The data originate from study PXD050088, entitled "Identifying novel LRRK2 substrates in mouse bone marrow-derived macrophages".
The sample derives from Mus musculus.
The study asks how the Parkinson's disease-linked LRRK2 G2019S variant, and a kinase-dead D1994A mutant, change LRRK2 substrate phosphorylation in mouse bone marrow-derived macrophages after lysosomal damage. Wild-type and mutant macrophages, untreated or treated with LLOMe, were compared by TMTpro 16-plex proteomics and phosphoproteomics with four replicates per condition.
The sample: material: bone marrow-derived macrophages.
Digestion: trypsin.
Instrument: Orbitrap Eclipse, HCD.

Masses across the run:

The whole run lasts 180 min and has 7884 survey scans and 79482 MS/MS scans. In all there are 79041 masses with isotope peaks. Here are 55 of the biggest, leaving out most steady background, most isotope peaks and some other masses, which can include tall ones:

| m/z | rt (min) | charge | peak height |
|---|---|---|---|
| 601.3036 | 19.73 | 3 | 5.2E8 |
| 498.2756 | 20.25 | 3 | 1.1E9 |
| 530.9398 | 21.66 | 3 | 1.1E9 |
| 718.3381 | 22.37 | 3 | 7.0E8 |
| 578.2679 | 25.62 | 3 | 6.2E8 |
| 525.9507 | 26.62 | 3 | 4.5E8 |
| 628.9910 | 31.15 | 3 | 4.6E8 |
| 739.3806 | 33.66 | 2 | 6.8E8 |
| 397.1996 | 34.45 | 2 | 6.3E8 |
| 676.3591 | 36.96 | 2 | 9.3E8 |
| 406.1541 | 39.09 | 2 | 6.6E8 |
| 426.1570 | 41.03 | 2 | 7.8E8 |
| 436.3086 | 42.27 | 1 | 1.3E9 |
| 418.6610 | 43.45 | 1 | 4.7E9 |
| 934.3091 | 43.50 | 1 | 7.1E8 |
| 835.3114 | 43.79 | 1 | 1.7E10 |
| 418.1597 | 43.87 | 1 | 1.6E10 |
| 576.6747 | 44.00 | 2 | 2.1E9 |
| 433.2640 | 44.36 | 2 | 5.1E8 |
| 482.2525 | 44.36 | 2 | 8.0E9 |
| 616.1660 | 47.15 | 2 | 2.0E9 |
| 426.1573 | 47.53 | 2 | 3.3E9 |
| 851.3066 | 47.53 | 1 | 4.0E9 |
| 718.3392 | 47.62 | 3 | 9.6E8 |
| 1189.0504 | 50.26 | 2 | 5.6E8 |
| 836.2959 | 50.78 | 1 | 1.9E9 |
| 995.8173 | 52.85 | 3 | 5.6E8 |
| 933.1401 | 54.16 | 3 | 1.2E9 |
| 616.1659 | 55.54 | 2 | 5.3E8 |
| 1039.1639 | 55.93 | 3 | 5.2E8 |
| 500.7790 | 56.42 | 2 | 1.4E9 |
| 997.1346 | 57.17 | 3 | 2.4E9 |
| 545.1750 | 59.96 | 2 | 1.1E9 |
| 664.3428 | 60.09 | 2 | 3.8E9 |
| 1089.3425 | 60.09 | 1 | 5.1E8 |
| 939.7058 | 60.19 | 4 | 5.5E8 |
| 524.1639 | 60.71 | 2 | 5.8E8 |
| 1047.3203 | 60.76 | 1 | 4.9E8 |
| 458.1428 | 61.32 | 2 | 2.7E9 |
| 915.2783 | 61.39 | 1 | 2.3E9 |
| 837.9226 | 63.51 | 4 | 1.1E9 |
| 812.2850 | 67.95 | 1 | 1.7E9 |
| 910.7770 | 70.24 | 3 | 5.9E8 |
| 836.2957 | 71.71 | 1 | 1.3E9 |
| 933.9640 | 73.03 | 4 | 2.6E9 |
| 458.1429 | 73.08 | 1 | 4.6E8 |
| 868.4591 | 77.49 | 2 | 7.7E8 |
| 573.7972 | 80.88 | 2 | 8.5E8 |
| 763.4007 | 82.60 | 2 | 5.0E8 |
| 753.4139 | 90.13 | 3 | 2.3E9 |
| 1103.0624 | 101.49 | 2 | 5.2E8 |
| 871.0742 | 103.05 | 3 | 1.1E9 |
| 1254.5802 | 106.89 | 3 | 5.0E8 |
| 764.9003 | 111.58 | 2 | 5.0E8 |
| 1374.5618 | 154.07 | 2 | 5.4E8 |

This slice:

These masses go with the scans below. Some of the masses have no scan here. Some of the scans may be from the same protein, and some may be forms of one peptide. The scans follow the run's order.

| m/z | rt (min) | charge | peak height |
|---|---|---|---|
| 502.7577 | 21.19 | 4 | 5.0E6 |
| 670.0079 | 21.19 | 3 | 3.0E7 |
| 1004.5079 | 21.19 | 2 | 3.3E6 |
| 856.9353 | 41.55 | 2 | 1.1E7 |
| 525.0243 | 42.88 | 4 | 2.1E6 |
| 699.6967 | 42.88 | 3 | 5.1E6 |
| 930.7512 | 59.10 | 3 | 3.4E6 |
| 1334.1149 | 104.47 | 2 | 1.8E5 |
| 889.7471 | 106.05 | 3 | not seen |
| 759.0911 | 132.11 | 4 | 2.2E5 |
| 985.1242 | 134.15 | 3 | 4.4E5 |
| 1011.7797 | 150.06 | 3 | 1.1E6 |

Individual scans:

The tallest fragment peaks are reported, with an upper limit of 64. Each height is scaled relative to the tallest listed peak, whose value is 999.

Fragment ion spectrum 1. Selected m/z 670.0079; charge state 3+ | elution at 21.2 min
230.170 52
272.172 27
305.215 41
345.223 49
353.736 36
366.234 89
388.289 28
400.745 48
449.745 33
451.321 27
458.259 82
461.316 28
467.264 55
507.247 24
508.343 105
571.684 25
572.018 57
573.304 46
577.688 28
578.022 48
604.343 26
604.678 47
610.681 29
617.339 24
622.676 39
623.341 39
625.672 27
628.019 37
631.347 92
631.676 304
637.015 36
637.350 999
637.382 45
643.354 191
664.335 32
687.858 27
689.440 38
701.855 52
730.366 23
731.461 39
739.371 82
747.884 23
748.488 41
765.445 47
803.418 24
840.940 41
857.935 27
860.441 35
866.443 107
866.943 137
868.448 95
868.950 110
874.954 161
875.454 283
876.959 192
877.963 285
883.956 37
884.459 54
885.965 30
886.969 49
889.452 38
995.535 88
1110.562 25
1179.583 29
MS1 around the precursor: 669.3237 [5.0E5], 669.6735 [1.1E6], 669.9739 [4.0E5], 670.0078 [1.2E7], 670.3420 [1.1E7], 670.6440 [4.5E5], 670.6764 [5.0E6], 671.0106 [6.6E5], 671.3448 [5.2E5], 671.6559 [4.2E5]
What it could be:
#1 (+304.21)-RNRS(+79.97)DTEQEGK(+304.21)	0.99
Assignments: 451.321 y_1 +K(+304.21); 508.343 y_2 +G; 637.382 y_3 +E; 765.445 y_4 +Q; 995.535 y_6 +TE; 1110.562 y_7 +D; 461.316 b_1 +(+304.21)-R; 731.461 b_3 +NR; 366.234 b_3^2; 507.247 b_5^2 +S(+79.97)D; 1179.583 y_8-98; 400.745 b_4-98^2; 458.259 b_5-98^2; 573.304 b_7-98^2; 701.855 b_9-98^2; 730.366 b_10-98^2; 637.350 precursor-98^3; 664.335 precursor-17^3; 305.215 cleaved tag

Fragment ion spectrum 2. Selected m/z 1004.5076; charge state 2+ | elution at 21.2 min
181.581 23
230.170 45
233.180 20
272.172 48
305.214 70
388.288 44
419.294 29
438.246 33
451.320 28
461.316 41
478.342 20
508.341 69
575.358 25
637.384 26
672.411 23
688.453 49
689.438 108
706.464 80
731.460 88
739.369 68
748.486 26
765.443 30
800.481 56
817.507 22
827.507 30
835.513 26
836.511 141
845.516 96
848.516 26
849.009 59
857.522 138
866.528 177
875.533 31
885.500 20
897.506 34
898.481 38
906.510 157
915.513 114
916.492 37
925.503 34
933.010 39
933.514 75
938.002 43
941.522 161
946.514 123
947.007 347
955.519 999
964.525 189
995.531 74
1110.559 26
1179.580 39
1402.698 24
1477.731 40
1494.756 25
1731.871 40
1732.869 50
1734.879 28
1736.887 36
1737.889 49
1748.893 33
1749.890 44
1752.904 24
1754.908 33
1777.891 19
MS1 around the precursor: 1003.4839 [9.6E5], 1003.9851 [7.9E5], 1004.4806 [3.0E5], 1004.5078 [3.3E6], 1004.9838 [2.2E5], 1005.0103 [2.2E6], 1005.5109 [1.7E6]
Same neutral mass as scan 1, at another charge and at about the same time. The peaks in common include that scan's b_1, b_3, y_1, y_2, y_3, y_4, y_6 and y_7.
What it could be:
#1 (+304.21)-RNRS(+79.97)DTEQEGK(+304.21)	0.90
#2 (+304.21)-RNRSDT(+79.97)EQEGK(+304.21)	0.05
Assignments, assuming the first: 451.320 y_1 +K(+304.21); 508.341 y_2 +G; 637.384 y_3 +E; 765.443 y_4 +Q; 995.531 y_6 +TE; 1110.559 y_7 +D; 461.316 b_1 +(+304.21)-R; 575.358 b_2 +N; 731.460 b_3 +R; 1179.580 y_8-98; 800.481 b_4-98; 915.513 b_5-98; 1402.698 b_9-98; 955.519 precursor-98^2; 305.214 cleaved tag

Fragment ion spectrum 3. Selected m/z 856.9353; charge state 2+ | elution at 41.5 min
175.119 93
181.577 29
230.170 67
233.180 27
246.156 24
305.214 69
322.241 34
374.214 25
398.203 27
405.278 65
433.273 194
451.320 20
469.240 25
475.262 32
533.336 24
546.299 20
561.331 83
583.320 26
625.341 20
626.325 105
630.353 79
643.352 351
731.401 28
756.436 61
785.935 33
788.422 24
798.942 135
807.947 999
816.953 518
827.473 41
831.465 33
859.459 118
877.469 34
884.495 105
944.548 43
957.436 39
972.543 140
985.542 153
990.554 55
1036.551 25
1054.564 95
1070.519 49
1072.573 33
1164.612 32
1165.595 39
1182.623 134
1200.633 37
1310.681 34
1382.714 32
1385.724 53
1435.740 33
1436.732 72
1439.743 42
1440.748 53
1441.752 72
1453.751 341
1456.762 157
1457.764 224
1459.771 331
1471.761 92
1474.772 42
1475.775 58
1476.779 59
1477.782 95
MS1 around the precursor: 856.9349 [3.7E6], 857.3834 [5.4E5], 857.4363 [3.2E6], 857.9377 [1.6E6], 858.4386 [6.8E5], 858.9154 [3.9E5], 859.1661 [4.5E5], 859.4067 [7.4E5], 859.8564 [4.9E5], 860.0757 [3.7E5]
What it could be:
#1 (+304.21)-QQS(+79.97)TGAIPATQAR	0.99
Assignments: 175.119 y_1 +R; 246.156 y_2 +A; 374.214 y_3 +Q; 475.262 y_4 +T; 546.299 y_5 +A; 643.352 y_6 +P; 756.436 y_7 +I; 827.473 y_8 +A; 884.495 y_9 +G; 985.542 y_10 +T; 433.273 b_1 +(+304.21)-Q; 561.331 b_2 +Q; 957.436 b_6; 1070.519 b_7 +I; 625.341 y_6-18; 626.325 y_6-17; 1054.564 y_11-98; 1182.623 y_12-98; 630.353 b_3-98; 731.401 b_4-98; 788.422 b_5-98; 859.459 b_6-98; 972.543 b_7-98; 405.278 a_1; 533.336 a_2; 807.947 precursor-98^2; 398.203 internal PATQ; 469.240 internal PATQA; 305.214 cleaved tag

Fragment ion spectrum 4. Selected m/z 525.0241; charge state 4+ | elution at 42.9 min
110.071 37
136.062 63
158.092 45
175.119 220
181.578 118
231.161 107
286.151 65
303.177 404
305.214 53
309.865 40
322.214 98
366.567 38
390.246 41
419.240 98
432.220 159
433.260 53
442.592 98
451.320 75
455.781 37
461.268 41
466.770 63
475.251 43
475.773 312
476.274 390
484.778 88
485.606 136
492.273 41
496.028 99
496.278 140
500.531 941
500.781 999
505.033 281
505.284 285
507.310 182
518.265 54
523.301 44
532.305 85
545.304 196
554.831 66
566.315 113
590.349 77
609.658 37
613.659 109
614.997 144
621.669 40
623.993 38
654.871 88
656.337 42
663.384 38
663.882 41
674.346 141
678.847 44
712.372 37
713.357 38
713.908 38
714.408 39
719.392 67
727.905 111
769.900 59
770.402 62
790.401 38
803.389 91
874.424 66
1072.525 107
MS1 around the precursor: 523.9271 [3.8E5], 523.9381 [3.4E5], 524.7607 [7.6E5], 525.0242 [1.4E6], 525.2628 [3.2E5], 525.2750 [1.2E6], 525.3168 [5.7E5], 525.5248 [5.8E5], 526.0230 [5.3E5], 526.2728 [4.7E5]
What it could be:
#1 (+304.21)-RLS(+79.97)QRPTAEELEQR	0.99
Assignments: 175.119 y_1 +R; 303.177 y_2 +Q; 432.220 y_3 +E; 545.304 y_4 +L; 674.346 y_5 +E; 803.389 y_6 +E; 874.424 y_7 +A; 1072.525 y_9 +PT; 678.847 y_11^2 +QR; 231.161 b_1^2 +(+304.21)-R; 712.372 b_9^2; 475.251 b_9^3; 518.265 b_10^3 +E; 158.092 y_1-17; 286.151 y_2-17; 656.337 y_5-18; 713.357 y_12-98^2; 769.900 y_13-98^2; 322.214 b_3-98^2; 663.384 b_9-98^2; 727.905 b_10-98^2; 500.531 precursor-98^4; 305.214 cleaved tag; 500.781 precursor-98^4 iso1; 663.882 b_9-98^2 iso1; 770.402 y_13-98^2 iso1

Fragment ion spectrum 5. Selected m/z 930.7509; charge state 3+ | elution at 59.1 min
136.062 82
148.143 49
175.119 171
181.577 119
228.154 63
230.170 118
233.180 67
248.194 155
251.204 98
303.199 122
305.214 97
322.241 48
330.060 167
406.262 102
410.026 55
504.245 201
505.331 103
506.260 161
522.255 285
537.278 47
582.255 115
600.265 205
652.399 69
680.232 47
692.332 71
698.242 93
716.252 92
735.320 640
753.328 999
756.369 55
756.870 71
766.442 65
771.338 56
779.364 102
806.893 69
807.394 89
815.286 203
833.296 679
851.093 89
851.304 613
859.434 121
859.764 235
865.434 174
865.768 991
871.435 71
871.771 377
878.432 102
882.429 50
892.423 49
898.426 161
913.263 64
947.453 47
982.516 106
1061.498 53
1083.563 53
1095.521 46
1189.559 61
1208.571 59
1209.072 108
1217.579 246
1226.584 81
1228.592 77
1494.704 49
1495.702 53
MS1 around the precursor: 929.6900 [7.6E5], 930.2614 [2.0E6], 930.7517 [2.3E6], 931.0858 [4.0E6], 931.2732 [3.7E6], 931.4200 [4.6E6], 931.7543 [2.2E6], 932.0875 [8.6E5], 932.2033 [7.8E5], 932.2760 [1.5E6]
What it could be:
#1 (+304.21)-TVFNSETPS(+79.97)RQNS(+79.97)VSSNTSQR	0.80
#2 (+304.21)-TVFNSET(+79.97)PSRQNS(+79.97)VSSNTSQR	0.10
Assignments, assuming the first: 175.119 y_1 +R; 692.332 y_6; 779.364 y_7 +S; 878.432 y_8 +V; 406.262 b_1 +(+304.21)-T; 505.331 b_2 +V; 652.399 b_3 +F; 766.442 b_4 +N; 982.516 b_6 +SE; 1083.563 b_7 +T; 947.453 y_9-98; 1061.498 y_10-98; 1189.559 y_11-98; 305.214 cleaved tag

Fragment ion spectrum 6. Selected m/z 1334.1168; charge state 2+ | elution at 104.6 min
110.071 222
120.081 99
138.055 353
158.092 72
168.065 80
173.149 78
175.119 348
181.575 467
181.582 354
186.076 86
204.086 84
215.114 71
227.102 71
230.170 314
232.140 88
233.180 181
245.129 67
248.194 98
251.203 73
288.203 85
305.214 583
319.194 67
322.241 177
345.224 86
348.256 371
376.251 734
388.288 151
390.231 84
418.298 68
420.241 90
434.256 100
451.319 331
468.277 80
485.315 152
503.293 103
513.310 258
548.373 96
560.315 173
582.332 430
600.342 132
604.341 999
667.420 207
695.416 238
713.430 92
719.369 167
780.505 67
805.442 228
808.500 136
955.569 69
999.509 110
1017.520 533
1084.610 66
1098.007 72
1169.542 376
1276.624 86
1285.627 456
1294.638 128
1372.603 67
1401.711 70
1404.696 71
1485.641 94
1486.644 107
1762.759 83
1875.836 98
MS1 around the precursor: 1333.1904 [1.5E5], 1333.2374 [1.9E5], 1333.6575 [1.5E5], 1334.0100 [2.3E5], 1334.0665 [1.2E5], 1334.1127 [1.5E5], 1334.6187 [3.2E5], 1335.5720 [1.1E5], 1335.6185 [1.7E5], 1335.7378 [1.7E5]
What it could be:
#1 (+304.21)-AHS(+79.97)LLFENSDSFSEDTGTLGR	0.99
Assignments: 175.119 y_1 +R; 232.140 y_2 +G; 345.224 y_3 +L; 503.293 y_5 +GT; 604.341 y_6 +T; 719.369 y_7 +D; 1169.542 y_11; 1485.641 y_14 +NSD; 376.251 b_1 +(+304.21)-A; 513.310 b_2 +H; 158.092 y_1-17; 215.114 y_2-17; 582.332 b_3-98; 695.416 b_4-98; 808.500 b_5-98; 955.569 b_6-98; 1084.610 b_7-98; 348.256 a_1; 485.315 a_2; 110.071 H immonium; 120.081 F immonium; 305.214 cleaved tag; 1486.644 y_14 iso1

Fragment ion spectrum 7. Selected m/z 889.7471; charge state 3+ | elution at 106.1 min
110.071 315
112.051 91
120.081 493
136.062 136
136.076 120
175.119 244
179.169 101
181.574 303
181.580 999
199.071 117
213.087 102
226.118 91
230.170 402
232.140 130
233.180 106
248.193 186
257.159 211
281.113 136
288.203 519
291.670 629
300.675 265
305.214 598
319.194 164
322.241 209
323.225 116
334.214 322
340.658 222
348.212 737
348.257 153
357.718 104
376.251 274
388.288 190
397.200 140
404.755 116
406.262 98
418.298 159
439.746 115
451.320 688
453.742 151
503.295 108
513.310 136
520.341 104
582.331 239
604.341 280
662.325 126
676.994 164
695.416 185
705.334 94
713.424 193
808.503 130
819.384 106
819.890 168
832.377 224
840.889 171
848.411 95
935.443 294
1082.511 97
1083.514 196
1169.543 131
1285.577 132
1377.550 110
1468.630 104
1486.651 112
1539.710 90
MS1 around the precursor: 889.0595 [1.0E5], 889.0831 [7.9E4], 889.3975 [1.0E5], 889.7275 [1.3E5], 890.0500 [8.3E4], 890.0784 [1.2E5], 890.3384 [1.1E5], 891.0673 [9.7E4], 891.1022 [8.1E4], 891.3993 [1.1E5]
Same neutral mass as scan 6, at another charge. The peaks in common include that scan's b_1, b_2, y_1, y_2, y_5, y_6 and y_11.
What it could be:
#1 (+304.21)-AHS(+79.97)LLFENSDSFSEDTGTLGR	0.99
Assignments: 175.119 y_1 +R; 232.140 y_2 +G; 503.295 y_5 +GTL; 604.341 y_6 +T; 848.411 y_8 +ED; 935.443 y_9 +S; 1082.511 y_10 +F; 1169.543 y_11 +S; 376.251 b_1 +(+304.21)-A; 513.310 b_2 +H; 257.159 b_2^2; 340.658 b_3^2 +S(+79.97); 397.200 b_4^2 +L; 453.742 b_5^2 +L; 1468.630 y_14-17; 582.331 b_3-98; 291.670 b_3-98^2; 695.416 b_4-98; 348.212 b_4-98^2; 808.503 b_5-98; 404.755 b_5-98^2; 348.257 a_1; 110.071 H immonium; 120.081 F immonium; 305.214 cleaved tag

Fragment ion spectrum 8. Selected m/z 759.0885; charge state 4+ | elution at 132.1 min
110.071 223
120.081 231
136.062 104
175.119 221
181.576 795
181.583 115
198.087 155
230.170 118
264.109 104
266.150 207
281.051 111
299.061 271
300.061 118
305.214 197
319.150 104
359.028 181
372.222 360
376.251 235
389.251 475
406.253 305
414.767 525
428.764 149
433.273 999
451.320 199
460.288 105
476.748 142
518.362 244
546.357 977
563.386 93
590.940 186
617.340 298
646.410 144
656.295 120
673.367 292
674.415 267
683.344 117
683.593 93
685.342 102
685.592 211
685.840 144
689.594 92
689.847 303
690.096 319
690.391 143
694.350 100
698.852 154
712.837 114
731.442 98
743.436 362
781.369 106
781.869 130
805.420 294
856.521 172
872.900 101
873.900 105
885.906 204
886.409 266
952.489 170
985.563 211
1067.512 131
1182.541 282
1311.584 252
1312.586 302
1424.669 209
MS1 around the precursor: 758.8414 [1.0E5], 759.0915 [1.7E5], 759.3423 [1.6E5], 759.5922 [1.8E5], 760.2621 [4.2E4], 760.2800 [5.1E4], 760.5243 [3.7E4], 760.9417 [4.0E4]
What it could be:
#1 (+304.21)-AGLQS(+79.97)LETS(+79.97)GHLEDDFDM(+15.99)FALTR	0.70
#2 (+304.21)-AGLQS(+79.97)LET(+79.97)SGHLEDDFDM(+15.99)FALTR	0.20
Assignments, assuming the first: 175.119 y_1 +R; 389.251 y_3 +LT; 460.288 y_4 +A; 376.251 b_1 +(+304.21)-A; 433.273 b_2 +G; 546.357 b_3 +L; 674.415 b_4 +Q; 372.222 y_3-17; 690.391 y_6-64; 805.420 y_7-64; 952.489 y_8-64; 1067.512 y_9-64; 1182.541 y_10-64; 1311.584 y_11-64; 1424.669 y_12-64; 743.436 b_5-98; 856.521 b_6-98; 985.563 b_7-98; 518.362 a_3; 110.071 H immonium; 120.081 F immonium; 305.214 cleaved tag; 1312.586 y_11-64 iso1

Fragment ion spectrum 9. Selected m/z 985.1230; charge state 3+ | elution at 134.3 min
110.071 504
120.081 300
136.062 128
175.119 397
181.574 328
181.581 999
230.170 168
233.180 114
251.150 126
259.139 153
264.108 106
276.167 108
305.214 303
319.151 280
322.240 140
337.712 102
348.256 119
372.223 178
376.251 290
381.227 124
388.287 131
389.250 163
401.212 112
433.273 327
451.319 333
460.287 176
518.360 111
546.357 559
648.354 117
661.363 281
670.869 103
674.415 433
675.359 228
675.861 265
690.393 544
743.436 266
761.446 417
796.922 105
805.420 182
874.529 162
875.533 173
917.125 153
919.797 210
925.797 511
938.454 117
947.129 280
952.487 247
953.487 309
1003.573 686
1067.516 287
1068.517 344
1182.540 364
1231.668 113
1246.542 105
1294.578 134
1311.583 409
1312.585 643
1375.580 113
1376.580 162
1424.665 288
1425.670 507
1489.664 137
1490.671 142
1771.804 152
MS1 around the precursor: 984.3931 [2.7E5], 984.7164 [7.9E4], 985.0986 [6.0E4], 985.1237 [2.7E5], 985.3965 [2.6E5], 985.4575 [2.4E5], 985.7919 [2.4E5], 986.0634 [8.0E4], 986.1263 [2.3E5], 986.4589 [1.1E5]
What it could be:
#1 (+304.21)-AGLQSLETS(+79.97)GHLEDDFDM(+15.99)FALTR	0.80
#2 (+304.21)-AGLQSLET(+79.97)SGHLEDDFDM(+15.99)FALTR	0.20
Assignments, assuming the first: 175.119 y_1 +R; 276.167 y_2 +T; 389.250 y_3 +L; 460.287 y_4 +A; 1246.542 y_10; 1375.580 y_11 +E; 376.251 b_1 +(+304.21)-A; 433.273 b_2 +G; 546.357 b_3 +L; 674.415 b_4 +Q; 761.446 b_5 +S; 874.529 b_6 +L; 1003.573 b_7 +E; 259.139 y_2-17; 372.223 y_3-17; 690.393 y_6-64; 952.487 y_8-64; 1067.516 y_9-64; 1182.540 y_10-64; 1311.583 y_11-64; 1424.665 y_12-64; 743.436 b_5-18; 805.420 b_13-98^2; 348.256 a_1; 518.360 a_3; 110.071 H immonium; 120.081 F immonium; 305.214 cleaved tag; 875.533 b_6 iso1; 1068.517 y_9-64 iso1; 1312.585 y_11-64 iso1; 1376.580 y_11 iso1

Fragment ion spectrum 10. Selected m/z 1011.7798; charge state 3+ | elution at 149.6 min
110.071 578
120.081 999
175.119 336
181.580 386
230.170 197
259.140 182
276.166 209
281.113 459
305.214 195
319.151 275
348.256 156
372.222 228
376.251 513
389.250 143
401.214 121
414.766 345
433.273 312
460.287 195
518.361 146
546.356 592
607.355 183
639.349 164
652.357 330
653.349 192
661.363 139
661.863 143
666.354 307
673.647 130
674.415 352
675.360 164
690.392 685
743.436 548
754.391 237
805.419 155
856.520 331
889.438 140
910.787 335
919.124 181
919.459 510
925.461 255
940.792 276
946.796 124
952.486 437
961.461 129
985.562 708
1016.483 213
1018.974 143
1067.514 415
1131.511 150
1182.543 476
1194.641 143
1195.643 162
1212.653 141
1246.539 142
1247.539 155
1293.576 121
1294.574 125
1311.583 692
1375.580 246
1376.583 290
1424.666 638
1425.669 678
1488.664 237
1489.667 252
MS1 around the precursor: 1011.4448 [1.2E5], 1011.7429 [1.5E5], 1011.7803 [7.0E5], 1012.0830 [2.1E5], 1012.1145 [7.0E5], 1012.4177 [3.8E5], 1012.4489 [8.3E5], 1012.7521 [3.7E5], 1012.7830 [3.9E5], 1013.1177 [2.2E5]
What it could be:
#1 (+304.21)-AGLQS(+79.97)LETS(+79.97)GHLEDDFDM(+15.99)FALTR	0.75
#2 (+304.21)-AGLQS(+79.97)LET(+79.97)SGHLEDDFDM(+15.99)FALTR	0.25
Assignments, assuming the first: 175.119 y_1 +R; 276.166 y_2 +T; 389.250 y_3 +L; 460.287 y_4 +A; 607.355 y_5 +F; 754.391 y_6 +M(+15.99); 1016.483 y_8 +FD; 1131.511 y_9 +D; 1246.539 y_10 +D; 1375.580 y_11 +E; 1488.664 y_12 +L; 376.251 b_1 +(+304.21)-A; 433.273 b_2 +G; 546.356 b_3 +L; 674.415 b_4 +Q; 259.140 y_2-17; 372.222 y_3-17; 690.392 y_6-64; 805.419 y_7-64; 952.486 y_8-64; 1067.514 y_9-64; 1182.543 y_10-64; 1311.583 y_11-64; 1424.666 y_12-64; 743.436 b_5-98; 856.520 b_6-98; 985.562 b_7-98; 348.256 a_1; 518.361 a_3; 110.071 H immonium; 120.081 F immonium; 305.214 cleaved tag; 1247.539 y_10 iso1; 1376.583 y_11 iso1; 1425.669 y_12-64 iso1; 1489.667 y_12 iso1

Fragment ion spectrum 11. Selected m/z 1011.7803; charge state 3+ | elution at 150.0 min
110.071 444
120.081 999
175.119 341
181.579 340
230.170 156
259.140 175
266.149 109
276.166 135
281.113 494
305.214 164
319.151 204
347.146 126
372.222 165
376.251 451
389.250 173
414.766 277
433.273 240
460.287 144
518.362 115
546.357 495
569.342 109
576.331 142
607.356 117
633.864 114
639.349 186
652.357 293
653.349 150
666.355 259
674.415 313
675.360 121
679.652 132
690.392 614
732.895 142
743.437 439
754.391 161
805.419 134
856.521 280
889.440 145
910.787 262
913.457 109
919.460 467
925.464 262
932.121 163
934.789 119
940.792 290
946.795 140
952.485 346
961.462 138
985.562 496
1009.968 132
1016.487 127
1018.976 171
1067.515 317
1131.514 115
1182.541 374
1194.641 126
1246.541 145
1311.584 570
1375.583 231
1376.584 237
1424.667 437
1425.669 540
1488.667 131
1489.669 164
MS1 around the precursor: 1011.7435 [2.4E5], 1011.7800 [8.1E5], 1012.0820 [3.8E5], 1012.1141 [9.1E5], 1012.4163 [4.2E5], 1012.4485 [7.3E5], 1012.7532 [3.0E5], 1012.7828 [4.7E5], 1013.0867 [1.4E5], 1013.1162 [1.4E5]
What it could be:
#1 (+304.21)-AGLQS(+79.97)LETS(+79.97)GHLEDDFDM(+15.99)FALTR	0.80
#2 (+304.21)-AGLQS(+79.97)LET(+79.97)SGHLEDDFDM(+15.99)FALTR	0.20
Assignments, assuming the first: 175.119 y_1 +R; 276.166 y_2 +T; 389.250 y_3 +L; 460.287 y_4 +A; 607.356 y_5 +F; 754.391 y_6 +M(+15.99); 1016.487 y_8 +FD; 1131.514 y_9 +D; 1246.541 y_10 +D; 1375.583 y_11 +E; 1488.667 y_12 +L; 376.251 b_1 +(+304.21)-A; 433.273 b_2 +G; 546.357 b_3 +L; 674.415 b_4 +Q; 259.140 y_2-17; 372.222 y_3-17; 690.392 y_6-64; 805.419 y_7-64; 952.485 y_8-64; 1067.515 y_9-64; 1182.541 y_10-64; 1311.584 y_11-64; 1424.667 y_12-64; 743.437 b_5-98; 856.521 b_6-98; 985.562 b_7-98; 518.362 a_3; 110.071 H immonium; 120.081 F immonium; 305.214 cleaved tag; 1376.584 y_11 iso1; 1425.669 y_12-64 iso1; 1489.669 y_12 iso1

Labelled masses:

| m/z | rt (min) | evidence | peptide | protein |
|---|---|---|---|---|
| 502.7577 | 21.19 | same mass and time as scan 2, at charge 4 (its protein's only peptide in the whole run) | (+304.21)-RNRS(+79.97)DTEQEGK(+304.21) (site uncertain) | Thoc5 (rests on one peptide) |
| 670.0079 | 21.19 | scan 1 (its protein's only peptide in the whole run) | (+304.21)-RNRS(+79.97)DTEQEGK(+304.21) | Thoc5 (rests on one peptide) |
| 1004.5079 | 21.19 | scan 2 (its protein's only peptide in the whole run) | (+304.21)-RNRS(+79.97)DTEQEGK(+304.21) (site uncertain) | Thoc5 (rests on one peptide) |
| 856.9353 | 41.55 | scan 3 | (+304.21)-QQS(+79.97)TGAIPATQAR | Tom1 |
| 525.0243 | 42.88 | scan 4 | (+304.21)-RLS(+79.97)QRPTAEELEQR | Phactr4 (or a close relative) |
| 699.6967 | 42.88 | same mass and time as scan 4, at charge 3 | (+304.21)-RLS(+79.97)QRPTAEELEQR | Phactr4 (or a close relative) |
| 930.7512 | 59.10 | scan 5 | (+304.21)-TVFNSETPS(+79.97)RQNS(+79.97)VSSNTSQR (site uncertain) | Tom1 |
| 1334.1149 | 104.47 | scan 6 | (+304.21)-AHS(+79.97)LLFENSDSFSEDTGTLGR | Phactr4 |
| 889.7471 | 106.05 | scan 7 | (+304.21)-AHS(+79.97)LLFENSDSFSEDTGTLGR | Phactr4 |
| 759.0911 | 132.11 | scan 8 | (+304.21)-AGLQS(+79.97)LETS(+79.97)GHLEDDFDM(+15.99)FALTR (site uncertain) | Tom1 |
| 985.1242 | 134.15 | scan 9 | (+304.21)-AGLQSLETS(+79.97)GHLEDDFDM(+15.99)FALTR (site uncertain) | Tom1 |
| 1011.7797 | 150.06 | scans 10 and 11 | (+304.21)-AGLQS(+79.97)LETS(+79.97)GHLEDDFDM(+15.99)FALTR (site uncertain) | Tom1 |

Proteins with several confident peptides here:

- Scans 3, 5, 8, 9, 10 and 11: 3 peptides of Target of Myb1 membrane trafficking protein (Tom1, O88746). These scans cover residues 168-188, 351-373 and 403-415 of its 492 residues.
- Scans 4, 6 and 7: 2 peptides of Phosphatase and actin regulator 4 (Phactr4, Q501J7). These scans cover residues 434-454 and 580-593 of its 694 residues. 1 of the peptides could also come from a close relative.